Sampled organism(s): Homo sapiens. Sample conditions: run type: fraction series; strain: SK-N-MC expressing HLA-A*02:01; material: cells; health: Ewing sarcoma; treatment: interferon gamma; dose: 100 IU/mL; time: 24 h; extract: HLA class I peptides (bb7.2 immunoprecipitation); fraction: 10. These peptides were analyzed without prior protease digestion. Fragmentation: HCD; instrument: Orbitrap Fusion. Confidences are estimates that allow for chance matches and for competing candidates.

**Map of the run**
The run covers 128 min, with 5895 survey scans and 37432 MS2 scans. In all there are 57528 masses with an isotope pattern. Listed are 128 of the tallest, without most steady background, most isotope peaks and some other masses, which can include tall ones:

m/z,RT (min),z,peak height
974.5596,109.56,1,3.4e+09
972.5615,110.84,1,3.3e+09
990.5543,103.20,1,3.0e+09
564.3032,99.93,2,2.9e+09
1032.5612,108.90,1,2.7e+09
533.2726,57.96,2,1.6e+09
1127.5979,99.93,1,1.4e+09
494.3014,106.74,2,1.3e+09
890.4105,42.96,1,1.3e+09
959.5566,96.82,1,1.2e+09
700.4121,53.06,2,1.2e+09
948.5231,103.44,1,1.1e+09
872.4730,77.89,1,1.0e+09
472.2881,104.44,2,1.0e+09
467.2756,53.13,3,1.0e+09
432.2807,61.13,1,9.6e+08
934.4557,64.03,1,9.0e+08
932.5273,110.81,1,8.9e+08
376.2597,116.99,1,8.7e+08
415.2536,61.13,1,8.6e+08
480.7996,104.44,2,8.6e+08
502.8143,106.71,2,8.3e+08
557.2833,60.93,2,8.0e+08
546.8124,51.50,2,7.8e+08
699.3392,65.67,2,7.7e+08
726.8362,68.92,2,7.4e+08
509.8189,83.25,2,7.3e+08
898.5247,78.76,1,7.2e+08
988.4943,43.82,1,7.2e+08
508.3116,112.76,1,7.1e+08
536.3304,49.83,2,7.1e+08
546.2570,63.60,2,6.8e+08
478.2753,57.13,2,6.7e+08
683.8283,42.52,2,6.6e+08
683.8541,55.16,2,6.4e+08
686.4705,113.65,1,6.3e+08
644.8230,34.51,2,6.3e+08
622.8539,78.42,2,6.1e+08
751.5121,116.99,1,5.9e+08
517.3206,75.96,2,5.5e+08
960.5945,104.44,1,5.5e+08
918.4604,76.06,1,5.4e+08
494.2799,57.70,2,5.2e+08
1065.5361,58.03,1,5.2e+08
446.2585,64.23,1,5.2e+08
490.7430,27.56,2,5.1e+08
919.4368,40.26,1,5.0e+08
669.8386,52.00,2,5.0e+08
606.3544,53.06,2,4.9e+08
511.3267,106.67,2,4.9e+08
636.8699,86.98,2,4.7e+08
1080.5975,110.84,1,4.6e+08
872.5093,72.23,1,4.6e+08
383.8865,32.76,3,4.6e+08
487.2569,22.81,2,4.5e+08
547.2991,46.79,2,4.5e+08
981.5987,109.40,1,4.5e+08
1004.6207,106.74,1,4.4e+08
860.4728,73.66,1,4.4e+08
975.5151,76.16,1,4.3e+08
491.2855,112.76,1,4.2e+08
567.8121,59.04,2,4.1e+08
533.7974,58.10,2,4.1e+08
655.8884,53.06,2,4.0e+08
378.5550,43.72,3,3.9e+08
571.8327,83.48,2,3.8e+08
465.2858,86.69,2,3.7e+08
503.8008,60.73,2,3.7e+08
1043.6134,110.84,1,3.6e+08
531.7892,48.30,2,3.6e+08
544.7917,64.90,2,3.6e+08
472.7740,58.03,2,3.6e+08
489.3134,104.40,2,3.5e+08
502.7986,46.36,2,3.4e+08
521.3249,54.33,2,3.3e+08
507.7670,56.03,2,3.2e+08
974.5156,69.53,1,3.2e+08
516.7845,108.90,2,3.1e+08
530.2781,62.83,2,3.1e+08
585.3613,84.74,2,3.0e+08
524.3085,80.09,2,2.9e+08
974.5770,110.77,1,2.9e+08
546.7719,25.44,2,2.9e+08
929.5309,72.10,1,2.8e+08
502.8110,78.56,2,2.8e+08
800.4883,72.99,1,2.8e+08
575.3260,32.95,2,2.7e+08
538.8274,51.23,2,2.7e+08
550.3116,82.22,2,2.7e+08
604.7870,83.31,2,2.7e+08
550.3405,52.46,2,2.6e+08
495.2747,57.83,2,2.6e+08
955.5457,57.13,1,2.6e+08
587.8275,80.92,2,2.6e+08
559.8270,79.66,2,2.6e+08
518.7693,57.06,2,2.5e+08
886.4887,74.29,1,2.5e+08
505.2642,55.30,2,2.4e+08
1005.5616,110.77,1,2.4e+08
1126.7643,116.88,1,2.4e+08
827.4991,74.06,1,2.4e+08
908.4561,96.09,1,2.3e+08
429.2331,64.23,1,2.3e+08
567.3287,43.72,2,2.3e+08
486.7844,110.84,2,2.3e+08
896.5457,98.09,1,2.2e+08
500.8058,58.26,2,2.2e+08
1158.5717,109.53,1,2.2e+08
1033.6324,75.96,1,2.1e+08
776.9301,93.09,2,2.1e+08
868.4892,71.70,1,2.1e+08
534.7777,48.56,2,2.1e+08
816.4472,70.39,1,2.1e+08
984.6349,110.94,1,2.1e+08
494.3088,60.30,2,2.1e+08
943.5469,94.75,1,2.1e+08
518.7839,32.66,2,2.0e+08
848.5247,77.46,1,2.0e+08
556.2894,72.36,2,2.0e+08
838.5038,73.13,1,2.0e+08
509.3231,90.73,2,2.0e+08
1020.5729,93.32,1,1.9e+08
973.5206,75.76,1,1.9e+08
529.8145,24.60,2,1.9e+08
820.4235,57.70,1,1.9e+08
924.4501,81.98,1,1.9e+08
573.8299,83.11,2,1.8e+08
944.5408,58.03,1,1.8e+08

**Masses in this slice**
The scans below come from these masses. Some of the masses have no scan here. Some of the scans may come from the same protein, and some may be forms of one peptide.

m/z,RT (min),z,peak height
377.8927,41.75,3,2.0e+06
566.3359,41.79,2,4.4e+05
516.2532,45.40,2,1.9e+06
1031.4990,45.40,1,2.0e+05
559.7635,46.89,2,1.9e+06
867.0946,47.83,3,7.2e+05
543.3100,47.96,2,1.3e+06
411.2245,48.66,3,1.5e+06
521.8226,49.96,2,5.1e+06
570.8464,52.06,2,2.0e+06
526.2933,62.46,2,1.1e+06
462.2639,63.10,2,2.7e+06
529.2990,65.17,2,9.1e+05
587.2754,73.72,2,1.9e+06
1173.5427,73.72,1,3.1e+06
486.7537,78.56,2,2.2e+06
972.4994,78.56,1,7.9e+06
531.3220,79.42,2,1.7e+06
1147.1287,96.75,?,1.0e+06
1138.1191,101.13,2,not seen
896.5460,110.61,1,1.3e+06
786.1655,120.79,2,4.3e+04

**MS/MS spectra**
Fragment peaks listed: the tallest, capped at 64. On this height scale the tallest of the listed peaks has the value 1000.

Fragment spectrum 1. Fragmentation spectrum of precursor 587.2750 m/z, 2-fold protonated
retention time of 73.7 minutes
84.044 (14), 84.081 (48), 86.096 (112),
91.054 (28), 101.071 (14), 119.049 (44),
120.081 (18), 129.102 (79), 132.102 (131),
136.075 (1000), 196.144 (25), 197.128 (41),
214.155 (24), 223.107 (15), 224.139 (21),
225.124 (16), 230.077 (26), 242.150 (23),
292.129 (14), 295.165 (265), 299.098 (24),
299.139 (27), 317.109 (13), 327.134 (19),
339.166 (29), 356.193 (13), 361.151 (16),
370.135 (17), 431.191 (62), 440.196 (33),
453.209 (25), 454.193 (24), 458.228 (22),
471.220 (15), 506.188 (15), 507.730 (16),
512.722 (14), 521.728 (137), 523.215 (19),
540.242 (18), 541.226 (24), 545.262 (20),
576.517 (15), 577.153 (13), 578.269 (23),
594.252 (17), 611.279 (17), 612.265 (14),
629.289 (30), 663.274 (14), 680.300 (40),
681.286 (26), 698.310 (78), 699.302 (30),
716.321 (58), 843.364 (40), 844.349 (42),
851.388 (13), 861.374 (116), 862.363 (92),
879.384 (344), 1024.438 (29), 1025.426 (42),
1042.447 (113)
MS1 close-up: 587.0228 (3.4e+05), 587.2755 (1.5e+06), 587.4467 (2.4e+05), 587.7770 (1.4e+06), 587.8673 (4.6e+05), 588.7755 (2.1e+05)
Plausible peptides:
* QLNDSASYYL - 0.99
From: Guanine nucleotide-binding protein G(i) subunit alpha-3 (GNAI3, P08754) (or a close relative)
Peaks accounted for: imm Y = 136.075, b_8+ = 879.384, y_2+ = 295.165, y_1+ = 132.102, b_8-H2O+ = 861.374, b_9+ = 1042.447, imm L/I = 86.096, b_8-NH3+ = 862.363, b_7-H2O+ = 698.310, b_7+ = 716.321, b_9-NH3+ = 1025.426, b_6+ = 629.289, b_9-H2O+ = 1024.438, b_3-NH3+ = 339.166, int. YY-CO = 299.139, int. ND = 230.077, b_4-H2O+ = 453.209, b_5-NH3+ = 541.226, a_2+ = 214.155, b_4-NH3+ = 454.193, int. NDS-H2O = 299.098, precursor-H2O++ = 578.269, b_2+ = 242.150, y_3+ = 458.228, b_2-H2O+ = 224.139, y_4+ = 545.262, int. YY = 327.134, b_5-H2O+ = 540.242, b_6-H2O+ = 611.279, b_2-NH3+ = 225.124, b_4+ = 471.220, imm Q-NH3 = 84.044, b_6-NH3+ = 612.265, a_1+ = 101.071, int. NDS = 317.109, b_3+ = 356.193, a_8+ = 851.388

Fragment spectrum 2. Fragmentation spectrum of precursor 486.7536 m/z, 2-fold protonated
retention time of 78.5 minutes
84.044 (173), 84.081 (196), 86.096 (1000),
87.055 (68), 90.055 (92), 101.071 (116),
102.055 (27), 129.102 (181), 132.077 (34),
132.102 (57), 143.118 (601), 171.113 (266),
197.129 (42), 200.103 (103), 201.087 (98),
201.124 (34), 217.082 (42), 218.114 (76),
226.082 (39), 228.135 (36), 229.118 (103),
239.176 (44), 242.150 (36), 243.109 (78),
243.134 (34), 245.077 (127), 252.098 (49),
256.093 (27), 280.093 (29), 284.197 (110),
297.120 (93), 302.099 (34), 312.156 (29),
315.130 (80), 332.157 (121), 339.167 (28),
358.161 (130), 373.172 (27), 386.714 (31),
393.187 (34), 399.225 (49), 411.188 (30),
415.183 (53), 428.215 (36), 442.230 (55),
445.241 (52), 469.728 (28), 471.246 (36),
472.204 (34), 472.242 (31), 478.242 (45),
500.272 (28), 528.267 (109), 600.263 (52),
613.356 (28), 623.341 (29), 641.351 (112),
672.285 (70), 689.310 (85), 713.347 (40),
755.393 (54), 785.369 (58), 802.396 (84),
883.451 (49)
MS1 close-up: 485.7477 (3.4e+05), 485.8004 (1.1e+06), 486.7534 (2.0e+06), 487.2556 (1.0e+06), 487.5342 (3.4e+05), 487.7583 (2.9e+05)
Plausible peptides:
* GLIDELNQA - 0.99
From: Enoyl-CoA hydratase, mitochondrial (ECHS1, P30084)
Peaks accounted for: imm L/I = 86.096, a_2+ = 143.118, b_2+ = 171.113, imm E-H2O = 84.044, int. IDE = 358.161, int. DE = 245.077, y_3+ = 332.157, imm Q = 101.071, b_6+ = 641.351, b_3+ = 284.197, b_5+ = 528.267, y_2-H2O+ = 200.103, int. ID = 229.118, y_2-NH3+ = 201.087, y_1+ = 90.055, y_6+ = 689.310, y_7+ = 802.396, y_3-NH3+ = 315.130, int. NQ = 243.109, y_2+ = 218.114, y_6-NH3+ = 672.285, imm N = 87.055, y_7-NH3+ = 785.369, b_7+ = 755.393, y_4+ = 445.241, b_8+ = 883.451, b_4+ = 399.225, precursor-NH3++ = 478.242, int. DE-CO = 217.082, y_4-NH3+ = 428.215, int. LIDE = 471.246, int. LN = 228.135, int. DELN = 472.204, int. EL = 243.134, int. ID-CO = 201.124, b_6-H2O+ = 623.341, a_6+ = 613.356, a_5+ = 500.272, imm E = 102.055

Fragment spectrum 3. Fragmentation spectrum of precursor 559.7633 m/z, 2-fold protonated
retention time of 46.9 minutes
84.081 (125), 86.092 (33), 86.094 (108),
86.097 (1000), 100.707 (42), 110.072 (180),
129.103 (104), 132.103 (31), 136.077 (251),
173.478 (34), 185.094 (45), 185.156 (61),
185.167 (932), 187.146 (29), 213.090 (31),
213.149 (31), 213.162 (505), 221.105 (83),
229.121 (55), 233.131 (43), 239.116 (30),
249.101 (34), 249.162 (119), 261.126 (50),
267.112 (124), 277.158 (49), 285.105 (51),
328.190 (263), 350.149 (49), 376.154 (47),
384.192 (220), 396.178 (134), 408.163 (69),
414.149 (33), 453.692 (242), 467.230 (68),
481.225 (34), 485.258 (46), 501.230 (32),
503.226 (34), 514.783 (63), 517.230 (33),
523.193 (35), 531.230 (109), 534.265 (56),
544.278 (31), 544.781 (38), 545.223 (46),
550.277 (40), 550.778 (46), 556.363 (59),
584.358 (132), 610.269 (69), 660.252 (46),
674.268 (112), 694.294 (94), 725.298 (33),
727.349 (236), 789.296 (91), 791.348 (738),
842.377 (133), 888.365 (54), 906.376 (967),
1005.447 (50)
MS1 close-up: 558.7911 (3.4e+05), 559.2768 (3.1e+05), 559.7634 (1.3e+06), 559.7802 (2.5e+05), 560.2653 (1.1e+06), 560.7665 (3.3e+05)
Plausible peptides:
* LVDPYM[Oxidation]HEV - 0.99
From: Transcription initiation factor TFIID subunit 2 (TAF2, Q6P1X5)
Peaks accounted for: imm L/I = 86.097, y_7+ = 906.376, a_2+ = 185.167, y_6+ = 791.348, b_2+ = 213.162, b_3+ = 328.190, imm Y = 136.077, y_7++ = 453.692, y_6-CH4SO+ = 727.349, y_3+ = 384.192, imm H = 110.072, y_6++ = 396.178, y_7-CH4SO+ = 842.377, int. HE = 267.112, int. PYM[Oxidation]HE = 674.268, y_4+ = 531.230, y_5+ = 694.294, int. PYM[Oxidation] = 408.163, y_4-CH4SO+ = 467.230, y_2-H2O+ = 229.121, y_7-H2O+ = 888.365, int. M[Oxidation]H = 285.105, int. PY = 261.126, y_8+ = 1005.447, int. DPY = 376.154, int. PYM[Oxidation]H = 545.223, int. DP-CO = 185.094, int. PY-CO = 233.131, int. DPYM[Oxidation] = 523.193, y_8++ = 503.226, int. HE-H2O = 249.101, int. M[Oxidation]HE = 414.149, b_8++ = 501.230, int. DP = 213.090, int. HE-CO = 239.116

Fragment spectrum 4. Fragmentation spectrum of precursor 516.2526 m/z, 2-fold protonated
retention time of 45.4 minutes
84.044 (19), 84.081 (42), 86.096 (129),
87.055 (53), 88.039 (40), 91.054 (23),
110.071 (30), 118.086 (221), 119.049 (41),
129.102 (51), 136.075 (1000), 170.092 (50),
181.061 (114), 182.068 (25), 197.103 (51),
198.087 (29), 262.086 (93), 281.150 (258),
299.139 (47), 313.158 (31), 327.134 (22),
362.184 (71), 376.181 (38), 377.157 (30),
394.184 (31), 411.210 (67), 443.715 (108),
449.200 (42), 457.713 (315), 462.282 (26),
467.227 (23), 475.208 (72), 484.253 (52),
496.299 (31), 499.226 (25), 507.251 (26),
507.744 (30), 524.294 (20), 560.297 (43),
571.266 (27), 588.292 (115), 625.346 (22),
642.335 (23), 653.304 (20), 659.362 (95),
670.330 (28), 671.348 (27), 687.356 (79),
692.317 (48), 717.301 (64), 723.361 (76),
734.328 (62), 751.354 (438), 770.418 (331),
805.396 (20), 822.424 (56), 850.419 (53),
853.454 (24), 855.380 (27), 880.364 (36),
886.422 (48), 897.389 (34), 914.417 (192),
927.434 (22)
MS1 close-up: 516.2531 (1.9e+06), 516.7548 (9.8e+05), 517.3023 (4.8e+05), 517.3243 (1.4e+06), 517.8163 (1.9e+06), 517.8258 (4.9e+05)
Plausible peptides:
* NM[Oxidation]GRIYYV - 0.99
From: E3 ubiquitin-protein ligase Itchy homolog (ITCH, Q96J02)
Peaks accounted for: imm Y = 136.075, b_6+ = 751.354, y_6+ = 770.418, b_7++ = 457.713, y_2+ = 281.150, y_1+ = 118.086, b_7+ = 914.417, imm L/I = 86.096, b_5+ = 588.292, b_2+ = 262.086, b_6-CH4SO+ = 687.356, a_6+ = 723.361, b_4+ = 475.208, b_4-CH4SO+ = 411.210, b_6-NH3+ = 734.328, a_1+ = 87.055, b_7-CH4SO+ = 850.419, precursor-CH4SO++ = 484.253, a_7+ = 886.422, int. YY-CO = 299.139, a_5+ = 560.297, b_7-NH3++ = 449.200, b_6++ = 376.181, b_7-NH3+ = 897.389, b_2-CH4SO+ = 198.087, b_5-NH3+ = 571.266, precursor-H2O++ = 507.251, y_7-CH4SO+ = 853.454, int. YY = 327.134, b_5-CH4SO+ = 524.294

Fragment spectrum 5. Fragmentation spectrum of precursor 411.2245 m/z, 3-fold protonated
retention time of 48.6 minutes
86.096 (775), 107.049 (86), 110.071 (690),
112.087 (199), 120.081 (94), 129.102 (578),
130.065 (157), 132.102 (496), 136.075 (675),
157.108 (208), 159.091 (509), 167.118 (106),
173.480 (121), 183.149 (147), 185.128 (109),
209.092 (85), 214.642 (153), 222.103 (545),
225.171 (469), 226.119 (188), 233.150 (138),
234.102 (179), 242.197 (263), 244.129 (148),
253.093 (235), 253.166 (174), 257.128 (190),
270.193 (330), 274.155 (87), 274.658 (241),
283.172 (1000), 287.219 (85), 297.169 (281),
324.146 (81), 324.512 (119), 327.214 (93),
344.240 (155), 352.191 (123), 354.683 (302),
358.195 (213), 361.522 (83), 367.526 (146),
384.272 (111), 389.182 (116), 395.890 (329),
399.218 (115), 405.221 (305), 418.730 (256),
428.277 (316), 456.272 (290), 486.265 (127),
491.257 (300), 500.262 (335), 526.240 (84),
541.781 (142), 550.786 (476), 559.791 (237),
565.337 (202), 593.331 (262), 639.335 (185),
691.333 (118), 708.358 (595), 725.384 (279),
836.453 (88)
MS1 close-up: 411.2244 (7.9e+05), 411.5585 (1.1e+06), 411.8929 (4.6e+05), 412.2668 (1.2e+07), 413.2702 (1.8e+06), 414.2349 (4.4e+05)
Plausible peptides:
* RLWHDKYTL - 0.99
From: Gamma-tubulin complex component 3 (TUBGCP3, Q96CW5)
Peaks accounted for: imm L/I = 86.096, imm H = 110.071, imm Y = 136.075, b_5+ = 708.358, imm W = 159.091, y_1+ = 132.102, b_8++ = 550.786, b_7++ = 500.262, b_2+ = 270.193, a_3+ = 428.277, precursor-H2O+++ = 405.221, b_5++ = 354.683, b_7-H2O++ = 491.257, b_3+ = 456.272, b_4++ = 297.169, a_2+ = 242.197, b_4+ = 593.331, b_6++ = 418.730, int. HD = 253.093, a_4+ = 565.337, imm R-NH3 = 112.087, y_5+ = 639.335, b_2-NH3+ = 253.166, int. DK = 244.129, b_8-H2O++ = 541.781, y_2+ = 233.150, b_5-NH3+ = 691.333, b_6+ = 836.453, int. WH = 324.146

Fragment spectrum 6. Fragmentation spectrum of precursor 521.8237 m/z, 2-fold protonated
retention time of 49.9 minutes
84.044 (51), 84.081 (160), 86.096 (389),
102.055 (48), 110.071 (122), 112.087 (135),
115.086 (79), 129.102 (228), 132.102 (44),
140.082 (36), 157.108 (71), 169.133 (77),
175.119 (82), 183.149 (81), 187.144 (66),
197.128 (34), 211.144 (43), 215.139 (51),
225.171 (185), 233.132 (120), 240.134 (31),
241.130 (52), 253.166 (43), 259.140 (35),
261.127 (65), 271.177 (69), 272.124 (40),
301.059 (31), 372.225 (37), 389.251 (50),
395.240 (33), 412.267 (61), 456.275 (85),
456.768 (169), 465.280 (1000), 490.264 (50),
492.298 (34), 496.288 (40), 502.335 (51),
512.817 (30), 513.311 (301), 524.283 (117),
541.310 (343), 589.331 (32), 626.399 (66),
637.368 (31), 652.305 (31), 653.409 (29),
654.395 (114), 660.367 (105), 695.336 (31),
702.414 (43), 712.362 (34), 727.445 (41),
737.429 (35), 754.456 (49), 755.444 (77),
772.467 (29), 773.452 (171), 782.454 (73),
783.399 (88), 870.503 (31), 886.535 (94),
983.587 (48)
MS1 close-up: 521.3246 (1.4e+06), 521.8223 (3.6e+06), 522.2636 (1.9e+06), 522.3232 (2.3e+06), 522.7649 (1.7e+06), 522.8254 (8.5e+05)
Plausible peptides:
* RLAAEITRL - 0.99
From: Myosin phosphatase Rho-interacting protein (MPRIP, Q6WCQ1)
Peaks accounted for: imm L/I = 86.096, b_5+ = 541.310, precursor-NH3++ = 513.311, y_7+ = 773.452, imm R-NH3 = 112.087, b_5-NH3+ = 524.283, b_6+ = 654.395, y_8+ = 886.535, b_8++ = 456.275, b_7+ = 755.444, y_2-NH3+ = 271.177, a_6+ = 626.399, b_4+ = 412.267, imm E-H2O = 84.044, y_4+ = 502.335, y_3+ = 389.251, imm E = 102.055, y_1+ = 132.102, y_6+ = 702.414, b_2-NH3+ = 253.166, a_7+ = 727.445, int. AAE = 272.124, y_3-NH3+ = 372.225, b_7-H2O+ = 737.429, b_4-NH3+ = 395.240, b_6-NH3+ = 637.368, precursor-H2O++ = 512.817

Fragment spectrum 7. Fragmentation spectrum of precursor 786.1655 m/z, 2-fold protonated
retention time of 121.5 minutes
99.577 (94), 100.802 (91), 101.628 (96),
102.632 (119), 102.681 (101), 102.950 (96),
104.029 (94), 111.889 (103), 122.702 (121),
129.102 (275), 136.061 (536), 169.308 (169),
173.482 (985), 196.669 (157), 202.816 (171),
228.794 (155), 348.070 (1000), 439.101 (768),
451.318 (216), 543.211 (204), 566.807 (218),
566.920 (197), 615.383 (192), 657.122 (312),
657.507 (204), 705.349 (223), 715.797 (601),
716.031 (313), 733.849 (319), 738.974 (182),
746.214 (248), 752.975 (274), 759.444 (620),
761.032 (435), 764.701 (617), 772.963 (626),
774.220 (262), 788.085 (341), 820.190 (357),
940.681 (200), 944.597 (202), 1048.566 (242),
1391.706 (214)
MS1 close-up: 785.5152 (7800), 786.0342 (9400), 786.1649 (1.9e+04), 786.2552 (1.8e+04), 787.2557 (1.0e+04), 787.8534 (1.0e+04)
Plausible peptides: unknown

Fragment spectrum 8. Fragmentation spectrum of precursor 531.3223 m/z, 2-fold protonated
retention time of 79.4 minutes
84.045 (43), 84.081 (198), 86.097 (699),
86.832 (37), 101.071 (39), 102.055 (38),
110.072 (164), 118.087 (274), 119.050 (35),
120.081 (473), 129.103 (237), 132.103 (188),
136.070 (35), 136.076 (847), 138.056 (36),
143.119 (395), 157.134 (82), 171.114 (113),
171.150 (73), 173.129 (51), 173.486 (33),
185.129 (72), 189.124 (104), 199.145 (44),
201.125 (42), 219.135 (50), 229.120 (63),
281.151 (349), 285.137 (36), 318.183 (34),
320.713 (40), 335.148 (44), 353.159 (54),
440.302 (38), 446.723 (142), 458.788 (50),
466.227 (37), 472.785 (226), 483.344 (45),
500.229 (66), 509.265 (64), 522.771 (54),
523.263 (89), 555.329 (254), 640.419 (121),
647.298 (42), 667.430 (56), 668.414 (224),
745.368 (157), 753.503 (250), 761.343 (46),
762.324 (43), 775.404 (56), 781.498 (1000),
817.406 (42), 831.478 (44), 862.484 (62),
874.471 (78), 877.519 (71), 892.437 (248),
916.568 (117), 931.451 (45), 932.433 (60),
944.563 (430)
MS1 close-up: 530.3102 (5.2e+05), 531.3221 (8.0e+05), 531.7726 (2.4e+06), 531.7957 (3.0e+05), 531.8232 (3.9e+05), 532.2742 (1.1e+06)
Plausible peptides:
* ALVRDILYV - 0.99
From: Gamma-tubulin complex component 3 (TUBGCP3, Q96CW5)
Peaks accounted for: b_7+ = 781.498, imm Y = 136.076, imm L/I = 86.097, b_8+ = 944.563, y_2+ = 281.151, y_1+ = 118.087, b_5+ = 555.329, a_7+ = 753.503, b_8++ = 472.785, b_6+ = 668.414, a_6+ = 640.419, a_8+ = 916.568, a_2+ = 157.134, b_2+ = 185.129, y_7+ = 877.519, int. DI = 229.120, int. DI-CO = 201.125, b_4+ = 440.302
Likely co-fragmented peptide: GLFSQHFNL (2+), giving y_1+ = 132.103, b_2+ = 171.114, b_3+ = 318.183, y_6+ = 745.368, b_7+ = 817.406, y_7+ = 892.437, b_8+ = 931.451

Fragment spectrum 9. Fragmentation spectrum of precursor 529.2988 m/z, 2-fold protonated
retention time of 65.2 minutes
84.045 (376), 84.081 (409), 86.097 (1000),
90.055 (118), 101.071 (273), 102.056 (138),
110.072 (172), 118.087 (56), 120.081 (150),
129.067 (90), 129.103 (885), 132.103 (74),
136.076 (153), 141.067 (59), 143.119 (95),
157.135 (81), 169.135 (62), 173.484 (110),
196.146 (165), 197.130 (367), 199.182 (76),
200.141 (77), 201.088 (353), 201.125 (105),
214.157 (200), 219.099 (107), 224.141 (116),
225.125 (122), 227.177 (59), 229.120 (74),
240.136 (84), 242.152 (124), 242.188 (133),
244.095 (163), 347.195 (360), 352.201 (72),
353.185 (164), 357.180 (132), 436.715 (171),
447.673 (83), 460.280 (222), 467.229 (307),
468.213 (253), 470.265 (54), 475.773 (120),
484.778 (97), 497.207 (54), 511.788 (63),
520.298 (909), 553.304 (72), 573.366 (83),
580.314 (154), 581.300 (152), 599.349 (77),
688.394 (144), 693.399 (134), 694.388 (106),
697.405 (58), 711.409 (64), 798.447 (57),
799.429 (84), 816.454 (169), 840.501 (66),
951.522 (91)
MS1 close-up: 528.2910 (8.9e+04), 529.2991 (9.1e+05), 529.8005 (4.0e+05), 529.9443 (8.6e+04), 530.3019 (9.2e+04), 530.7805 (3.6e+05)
Plausible peptides:
* QLQDILKEA - 0.99
From: Protein rogdi homolog (ROGDI, Q9GZN7)
Peaks accounted for: imm L/I = 86.097, precursor-H2O++ = 520.298, imm K-NH3 = 84.081, imm E-H2O = 84.045, y_3+ = 347.195, y_2-H2O+ = 201.088, b_4-H2O+ = 467.229, a_1+ = 101.071, b_4-NH3+ = 468.213, y_4+ = 460.280, a_2+ = 214.157, y_7+ = 816.454, b_3-NH3+ = 353.185, int. QD = 244.095, b_5-H2O+ = 580.314, b_5-NH3+ = 581.300, y_6+ = 688.394, imm E = 102.056, b_6-H2O+ = 693.399, int. LK = 242.188, int. LQD = 357.180, b_2+ = 242.152, b_2-NH3+ = 225.125, b_8-H2O++ = 475.773, y_1+ = 90.055, b_2-H2O+ = 224.141, y_2+ = 219.099, b_6-NH3+ = 694.388, int. DI-CO = 201.125, b_8++ = 484.778, b_8-NH3+ = 951.522, y_7-NH3+ = 799.429, y_5+ = 573.366, int. IL-CO = 199.182, int. DI = 229.120, b_3-H2O+ = 352.201, b_6+ = 711.409, int. IL = 227.177, y_7-H2O+ = 798.447, int. LQDI = 470.265

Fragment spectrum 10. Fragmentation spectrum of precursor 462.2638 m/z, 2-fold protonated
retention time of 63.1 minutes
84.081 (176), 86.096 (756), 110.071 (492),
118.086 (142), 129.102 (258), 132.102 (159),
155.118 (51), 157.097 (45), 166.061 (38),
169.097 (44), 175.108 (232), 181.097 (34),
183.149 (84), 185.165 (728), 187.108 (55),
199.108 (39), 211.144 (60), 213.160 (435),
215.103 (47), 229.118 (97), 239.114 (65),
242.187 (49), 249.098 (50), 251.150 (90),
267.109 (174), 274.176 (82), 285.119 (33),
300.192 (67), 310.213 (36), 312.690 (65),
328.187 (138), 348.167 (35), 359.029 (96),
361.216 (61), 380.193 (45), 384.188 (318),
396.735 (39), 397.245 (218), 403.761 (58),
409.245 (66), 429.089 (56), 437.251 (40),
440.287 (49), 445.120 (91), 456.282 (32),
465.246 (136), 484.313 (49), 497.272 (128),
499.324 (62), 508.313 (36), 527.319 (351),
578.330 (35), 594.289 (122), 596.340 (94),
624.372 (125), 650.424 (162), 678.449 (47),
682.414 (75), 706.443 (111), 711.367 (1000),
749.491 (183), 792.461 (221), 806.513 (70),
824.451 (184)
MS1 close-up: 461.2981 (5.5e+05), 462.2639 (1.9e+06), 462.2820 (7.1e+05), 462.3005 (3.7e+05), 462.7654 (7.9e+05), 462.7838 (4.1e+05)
Plausible peptides:
* VLDVIHEV - 0.80
* VIDVIHEV - 0.15
The I/L forms fit the peaks equally well.
From: Triple functional domain protein (TRIO, O75962) (or a close relative)
Peaks accounted for, taking the likeliest candidate: y_6+ = 711.367, imm L/I = 86.096, a_2+ = 185.165, imm H = 110.071, b_2+ = 213.160, y_3+ = 384.188, y_7+ = 824.451, int. HE = 267.109, y_1+ = 118.086, b_3+ = 328.187, int. DVIH = 465.246, y_4+ = 497.272, y_2-H2O+ = 229.118, y_5+ = 596.340, int. IH = 251.150, a_3+ = 300.192, b_4-H2O+ = 409.245, int. HE-CO = 239.114, int. DV-CO = 187.108, int. HE-H2O = 249.098, int. DV = 215.103, int. IHE = 380.193, y_5-H2O+ = 578.330
Likely co-fragmented peptide: KIPTPIVGV (2+), giving y_2+ = 175.108, b_2+ = 242.187, y_3+ = 274.176, b_4+ = 440.287, y_5+ = 484.313, b_6+ = 650.424, y_7+ = 682.414, b_7+ = 749.491, b_8+ = 806.513

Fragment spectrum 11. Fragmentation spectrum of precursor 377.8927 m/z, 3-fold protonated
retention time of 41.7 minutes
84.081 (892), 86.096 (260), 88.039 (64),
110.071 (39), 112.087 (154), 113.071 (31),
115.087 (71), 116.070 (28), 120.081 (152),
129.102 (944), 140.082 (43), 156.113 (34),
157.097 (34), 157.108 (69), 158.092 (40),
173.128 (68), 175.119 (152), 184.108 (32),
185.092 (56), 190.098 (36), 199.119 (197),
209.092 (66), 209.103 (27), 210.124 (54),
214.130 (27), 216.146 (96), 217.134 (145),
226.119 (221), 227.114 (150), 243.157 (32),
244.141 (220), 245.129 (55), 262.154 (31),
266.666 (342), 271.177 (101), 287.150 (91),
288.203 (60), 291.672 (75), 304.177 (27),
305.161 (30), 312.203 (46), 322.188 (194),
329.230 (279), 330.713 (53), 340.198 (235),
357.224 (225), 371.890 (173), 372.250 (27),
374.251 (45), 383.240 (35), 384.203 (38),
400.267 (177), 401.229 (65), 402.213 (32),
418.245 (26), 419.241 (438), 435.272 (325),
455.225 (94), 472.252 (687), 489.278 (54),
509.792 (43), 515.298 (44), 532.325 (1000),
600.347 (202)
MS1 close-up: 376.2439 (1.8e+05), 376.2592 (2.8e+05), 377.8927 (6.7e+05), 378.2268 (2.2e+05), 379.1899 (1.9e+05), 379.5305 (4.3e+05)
Plausible peptides:
* RSIDKPFRL - 0.99
From: HBS1-like protein (HBS1L, Q9Y450)
Peaks accounted for: y_4+ = 532.325, imm K-NH3 = 84.081, b_4+ = 472.252, y_4++ = 266.666, y_3+ = 435.272, a_3+ = 329.230, imm L/I = 86.096, b_3-NH3+ = 340.198, b_3+ = 357.224, b_2+ = 244.141, b_5+ = 600.347, precursor-H2O+++ = 371.890, imm R-NH3 = 112.087, imm F = 120.081, b_2-NH3+ = 227.114, int. PF-CO = 217.134, y_2-NH3+ = 271.177, a_2+ = 216.146, b_4-NH3+ = 455.225, b_5-H2O++ = 291.672, int. PFR = 401.229, imm D = 88.039, y_2+ = 288.203, int. PF = 245.129, y_5++ = 330.713, y_4-NH3+ = 515.298, int. FR = 304.177, y_3-NH3+ = 418.245

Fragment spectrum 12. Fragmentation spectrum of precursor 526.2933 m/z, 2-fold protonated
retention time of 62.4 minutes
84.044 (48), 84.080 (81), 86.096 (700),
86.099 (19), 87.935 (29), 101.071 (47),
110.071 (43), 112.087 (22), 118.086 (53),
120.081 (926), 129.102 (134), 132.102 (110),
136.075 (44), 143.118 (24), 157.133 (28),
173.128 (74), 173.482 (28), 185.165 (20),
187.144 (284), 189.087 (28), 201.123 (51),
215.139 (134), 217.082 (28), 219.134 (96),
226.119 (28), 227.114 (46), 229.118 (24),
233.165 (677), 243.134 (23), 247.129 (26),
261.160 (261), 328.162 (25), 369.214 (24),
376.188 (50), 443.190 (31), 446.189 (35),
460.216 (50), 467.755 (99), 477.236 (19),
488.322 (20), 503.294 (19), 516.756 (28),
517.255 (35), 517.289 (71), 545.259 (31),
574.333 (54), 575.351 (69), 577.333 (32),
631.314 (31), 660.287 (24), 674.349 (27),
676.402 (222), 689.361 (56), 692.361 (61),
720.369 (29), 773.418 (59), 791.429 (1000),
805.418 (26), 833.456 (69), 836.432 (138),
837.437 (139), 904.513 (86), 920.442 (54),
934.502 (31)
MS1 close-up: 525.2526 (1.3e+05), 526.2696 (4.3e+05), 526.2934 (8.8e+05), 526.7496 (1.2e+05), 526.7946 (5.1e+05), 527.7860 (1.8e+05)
Plausible peptides:
* FIDTSRITV - 0.99
From: Probable RNA-binding protein 19 (RBM19, Q9Y4C8)
Peaks accounted for: y_7+ = 791.429, imm F = 120.081, imm L/I = 86.096, a_2+ = 233.165, int. IT-CO = 187.144, b_2+ = 261.160, y_6+ = 676.402, int. IT = 215.139, b_8++ = 467.755, y_2+ = 219.134, y_8+ = 904.513, precursor-H2O++ = 517.289, y_5+ = 575.351, b_7+ = 833.456, y_7-H2O+ = 773.418, y_1+ = 118.086, y_2-H2O+ = 201.123, int. DTSR = 460.216, b_3+ = 376.188, b_8+ = 934.502, b_6+ = 720.369, int. TS = 189.087, int. DT = 217.082, int. ID = 229.118, imm R-NH3 = 112.087, y_4+ = 488.322, b_4+ = 477.236

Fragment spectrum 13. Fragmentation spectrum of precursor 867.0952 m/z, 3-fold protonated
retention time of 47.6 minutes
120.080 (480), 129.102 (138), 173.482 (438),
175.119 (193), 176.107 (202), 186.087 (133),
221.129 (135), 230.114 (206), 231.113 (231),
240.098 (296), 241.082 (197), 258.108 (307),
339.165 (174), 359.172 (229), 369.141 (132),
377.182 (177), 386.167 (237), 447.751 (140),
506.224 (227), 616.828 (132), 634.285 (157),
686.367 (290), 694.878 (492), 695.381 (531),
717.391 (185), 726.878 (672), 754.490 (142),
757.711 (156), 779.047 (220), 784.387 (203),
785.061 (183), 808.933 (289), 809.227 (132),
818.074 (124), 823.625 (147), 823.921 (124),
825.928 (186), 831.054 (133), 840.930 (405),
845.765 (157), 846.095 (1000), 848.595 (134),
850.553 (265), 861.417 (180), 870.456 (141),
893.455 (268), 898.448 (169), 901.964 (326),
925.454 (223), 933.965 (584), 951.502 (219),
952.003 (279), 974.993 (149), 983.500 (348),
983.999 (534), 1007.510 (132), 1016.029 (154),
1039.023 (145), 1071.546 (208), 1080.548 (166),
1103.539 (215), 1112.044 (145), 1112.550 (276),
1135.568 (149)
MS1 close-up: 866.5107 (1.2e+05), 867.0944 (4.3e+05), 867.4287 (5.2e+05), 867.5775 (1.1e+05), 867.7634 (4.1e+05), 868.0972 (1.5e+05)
Plausible peptides: unassigned

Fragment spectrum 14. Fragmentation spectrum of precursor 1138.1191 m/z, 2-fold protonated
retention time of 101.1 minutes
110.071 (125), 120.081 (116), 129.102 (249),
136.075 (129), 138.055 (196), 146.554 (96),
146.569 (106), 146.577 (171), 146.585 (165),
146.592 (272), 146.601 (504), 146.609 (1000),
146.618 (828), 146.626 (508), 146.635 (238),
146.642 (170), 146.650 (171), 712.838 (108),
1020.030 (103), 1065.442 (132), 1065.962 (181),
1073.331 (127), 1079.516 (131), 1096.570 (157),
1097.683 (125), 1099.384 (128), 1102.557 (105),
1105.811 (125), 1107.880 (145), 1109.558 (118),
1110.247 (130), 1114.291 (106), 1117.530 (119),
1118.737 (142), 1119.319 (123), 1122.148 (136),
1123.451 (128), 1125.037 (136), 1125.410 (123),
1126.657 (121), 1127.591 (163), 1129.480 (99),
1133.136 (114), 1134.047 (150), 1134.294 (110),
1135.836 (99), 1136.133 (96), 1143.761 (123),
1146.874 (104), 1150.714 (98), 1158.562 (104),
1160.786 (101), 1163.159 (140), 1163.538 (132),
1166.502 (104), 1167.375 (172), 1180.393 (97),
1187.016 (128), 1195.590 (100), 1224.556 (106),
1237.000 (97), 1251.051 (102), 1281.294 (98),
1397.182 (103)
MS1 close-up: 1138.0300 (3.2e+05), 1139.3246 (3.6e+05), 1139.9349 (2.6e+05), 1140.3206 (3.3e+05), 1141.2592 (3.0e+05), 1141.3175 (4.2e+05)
Plausible peptides: no confident match

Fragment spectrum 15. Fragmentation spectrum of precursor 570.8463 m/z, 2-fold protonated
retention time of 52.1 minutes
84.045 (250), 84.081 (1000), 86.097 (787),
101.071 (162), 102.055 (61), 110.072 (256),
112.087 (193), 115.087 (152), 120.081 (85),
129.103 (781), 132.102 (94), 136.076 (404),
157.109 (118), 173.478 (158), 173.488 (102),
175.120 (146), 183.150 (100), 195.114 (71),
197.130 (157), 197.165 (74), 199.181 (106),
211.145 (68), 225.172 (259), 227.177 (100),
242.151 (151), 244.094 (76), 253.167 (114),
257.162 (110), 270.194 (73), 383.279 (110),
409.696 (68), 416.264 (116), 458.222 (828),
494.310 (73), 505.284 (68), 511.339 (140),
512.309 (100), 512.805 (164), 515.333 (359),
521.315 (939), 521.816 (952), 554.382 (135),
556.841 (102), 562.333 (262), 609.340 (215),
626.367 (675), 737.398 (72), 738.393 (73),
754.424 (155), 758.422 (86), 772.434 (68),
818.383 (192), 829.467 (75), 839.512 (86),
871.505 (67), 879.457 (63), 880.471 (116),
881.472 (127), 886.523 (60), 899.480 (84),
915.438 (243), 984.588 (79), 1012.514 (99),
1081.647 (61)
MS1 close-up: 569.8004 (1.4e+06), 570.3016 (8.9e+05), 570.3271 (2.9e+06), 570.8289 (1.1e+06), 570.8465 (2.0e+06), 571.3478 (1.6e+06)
Plausible peptides:
* RLLQDQLRV - 0.99
From: Myosin phosphatase Rho-interacting protein (MPRIP, Q6WCQ1)
Peaks accounted for: imm L/I = 86.097, b_5+ = 626.367, y_4+ = 515.333, precursor-NH3++ = 562.333, imm Q-NH3 = 84.045, b_5-NH3+ = 609.340, imm R-NH3 = 112.087, imm Q = 101.071, b_6+ = 754.424, b_4+ = 511.339, b_2-NH3+ = 253.167, b_3+ = 383.279, y_2-NH3+ = 257.162, b_8++ = 512.309, y_6+ = 758.422, y_8+ = 984.588, b_4-NH3+ = 494.310, b_2+ = 270.194, b_6-NH3+ = 737.398, y_7+ = 871.505

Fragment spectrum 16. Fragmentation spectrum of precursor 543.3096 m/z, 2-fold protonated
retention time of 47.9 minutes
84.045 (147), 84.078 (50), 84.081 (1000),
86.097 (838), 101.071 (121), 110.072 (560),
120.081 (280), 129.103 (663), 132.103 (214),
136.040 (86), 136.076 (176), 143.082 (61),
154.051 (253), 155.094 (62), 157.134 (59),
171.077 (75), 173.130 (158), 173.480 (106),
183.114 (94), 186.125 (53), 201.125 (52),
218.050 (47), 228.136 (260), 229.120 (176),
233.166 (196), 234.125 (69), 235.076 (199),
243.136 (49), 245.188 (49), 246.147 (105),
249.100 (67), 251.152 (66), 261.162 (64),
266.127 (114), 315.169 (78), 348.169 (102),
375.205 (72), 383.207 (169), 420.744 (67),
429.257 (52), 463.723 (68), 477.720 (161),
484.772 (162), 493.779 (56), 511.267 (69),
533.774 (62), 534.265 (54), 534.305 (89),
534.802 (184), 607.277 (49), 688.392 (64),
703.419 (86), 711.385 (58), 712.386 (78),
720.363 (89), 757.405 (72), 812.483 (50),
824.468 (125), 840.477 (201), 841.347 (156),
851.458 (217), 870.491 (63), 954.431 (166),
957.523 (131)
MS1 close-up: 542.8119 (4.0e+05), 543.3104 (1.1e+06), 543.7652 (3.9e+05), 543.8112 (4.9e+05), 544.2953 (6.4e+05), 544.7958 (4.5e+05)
Plausible peptides:
* KSINFLHQV - 0.99
From: Gamma-tubulin complex component 3 (TUBGCP3, Q96CW5)
Peaks accounted for: imm K-NH3 = 84.081, imm L/I = 86.097, imm H = 110.072, imm F = 120.081, y_2-H2O+ = 228.136, b_7+ = 840.477, precursor-NH3++ = 534.802, y_2-NH3+ = 229.120, y_3+ = 383.207, b_8++ = 484.772, imm Q-NH3 = 84.045, y_8+ = 957.523, imm Q = 101.071, y_2+ = 246.147, precursor-H2O++ = 534.305, b_6+ = 703.419, int. SIN = 315.169, int. INF = 375.205, y_6+ = 757.405, b_7++ = 420.744, y_7+ = 870.491, a_7+ = 812.483
Likely co-fragmented peptide: SM[Oxidation]YGKEELL (2+), giving y_1+ = 132.103, b_2+ = 235.076, y_2+ = 245.188, y_6+ = 688.392, b_7+ = 841.347, y_7+ = 851.458, b_8+ = 954.431

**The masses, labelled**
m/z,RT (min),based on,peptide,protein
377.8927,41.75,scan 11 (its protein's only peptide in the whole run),RSIDKPFRL,HBS1L (rests on one peptide)
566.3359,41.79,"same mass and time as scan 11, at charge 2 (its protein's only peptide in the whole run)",RSIDKPFRL,HBS1L (rests on one peptide)
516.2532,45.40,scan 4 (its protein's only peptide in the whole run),NM[Oxidation]GRIYYV,ITCH (rests on one peptide)
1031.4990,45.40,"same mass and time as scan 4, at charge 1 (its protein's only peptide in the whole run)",NM[Oxidation]GRIYYV,ITCH (rests on one peptide)
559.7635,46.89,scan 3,LVDPYM[Oxidation]HEV,TAF2
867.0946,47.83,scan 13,unknown,-
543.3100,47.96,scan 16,KSINFLHQV,TUBGCP3
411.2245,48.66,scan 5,RLWHDKYTL,TUBGCP3
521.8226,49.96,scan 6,RLAAEITRL,MPRIP
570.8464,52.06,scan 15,RLLQDQLRV,MPRIP
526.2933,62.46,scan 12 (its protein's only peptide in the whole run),FIDTSRITV,RBM19 (rests on one peptide)
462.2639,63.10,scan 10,VLDVIHEV (I or L uncertain),TRIO (or a close relative)
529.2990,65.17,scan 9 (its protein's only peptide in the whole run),QLQDILKEA,ROGDI (rests on one peptide)
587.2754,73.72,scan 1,QLNDSASYYL,GNAI3 (or a close relative)
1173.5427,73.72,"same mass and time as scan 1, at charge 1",QLNDSASYYL,GNAI3 (or a close relative)
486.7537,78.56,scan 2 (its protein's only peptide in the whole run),GLIDELNQA,ECHS1 (rests on one peptide)
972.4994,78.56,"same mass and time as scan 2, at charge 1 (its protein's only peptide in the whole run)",GLIDELNQA,ECHS1 (rests on one peptide)
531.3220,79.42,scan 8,ALVRDILYV,TUBGCP3
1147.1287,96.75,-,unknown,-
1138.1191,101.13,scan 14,unknown,-
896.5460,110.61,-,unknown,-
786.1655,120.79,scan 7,unknown,-

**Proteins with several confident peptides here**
- Scans 5, 8 and 16: 3 peptides of Gamma-tubulin complex component 3 (TUBGCP3, Q96CW5). These scans cover residues 249-257, 458-466 and 488-496 of its 907 residues.
- Scans 6 and 15: 2 peptides of Myosin phosphatase Rho-interacting protein (MPRIP, Q6WCQ1). These scans cover residues 698-706 and 868-876 of its 1025 residues.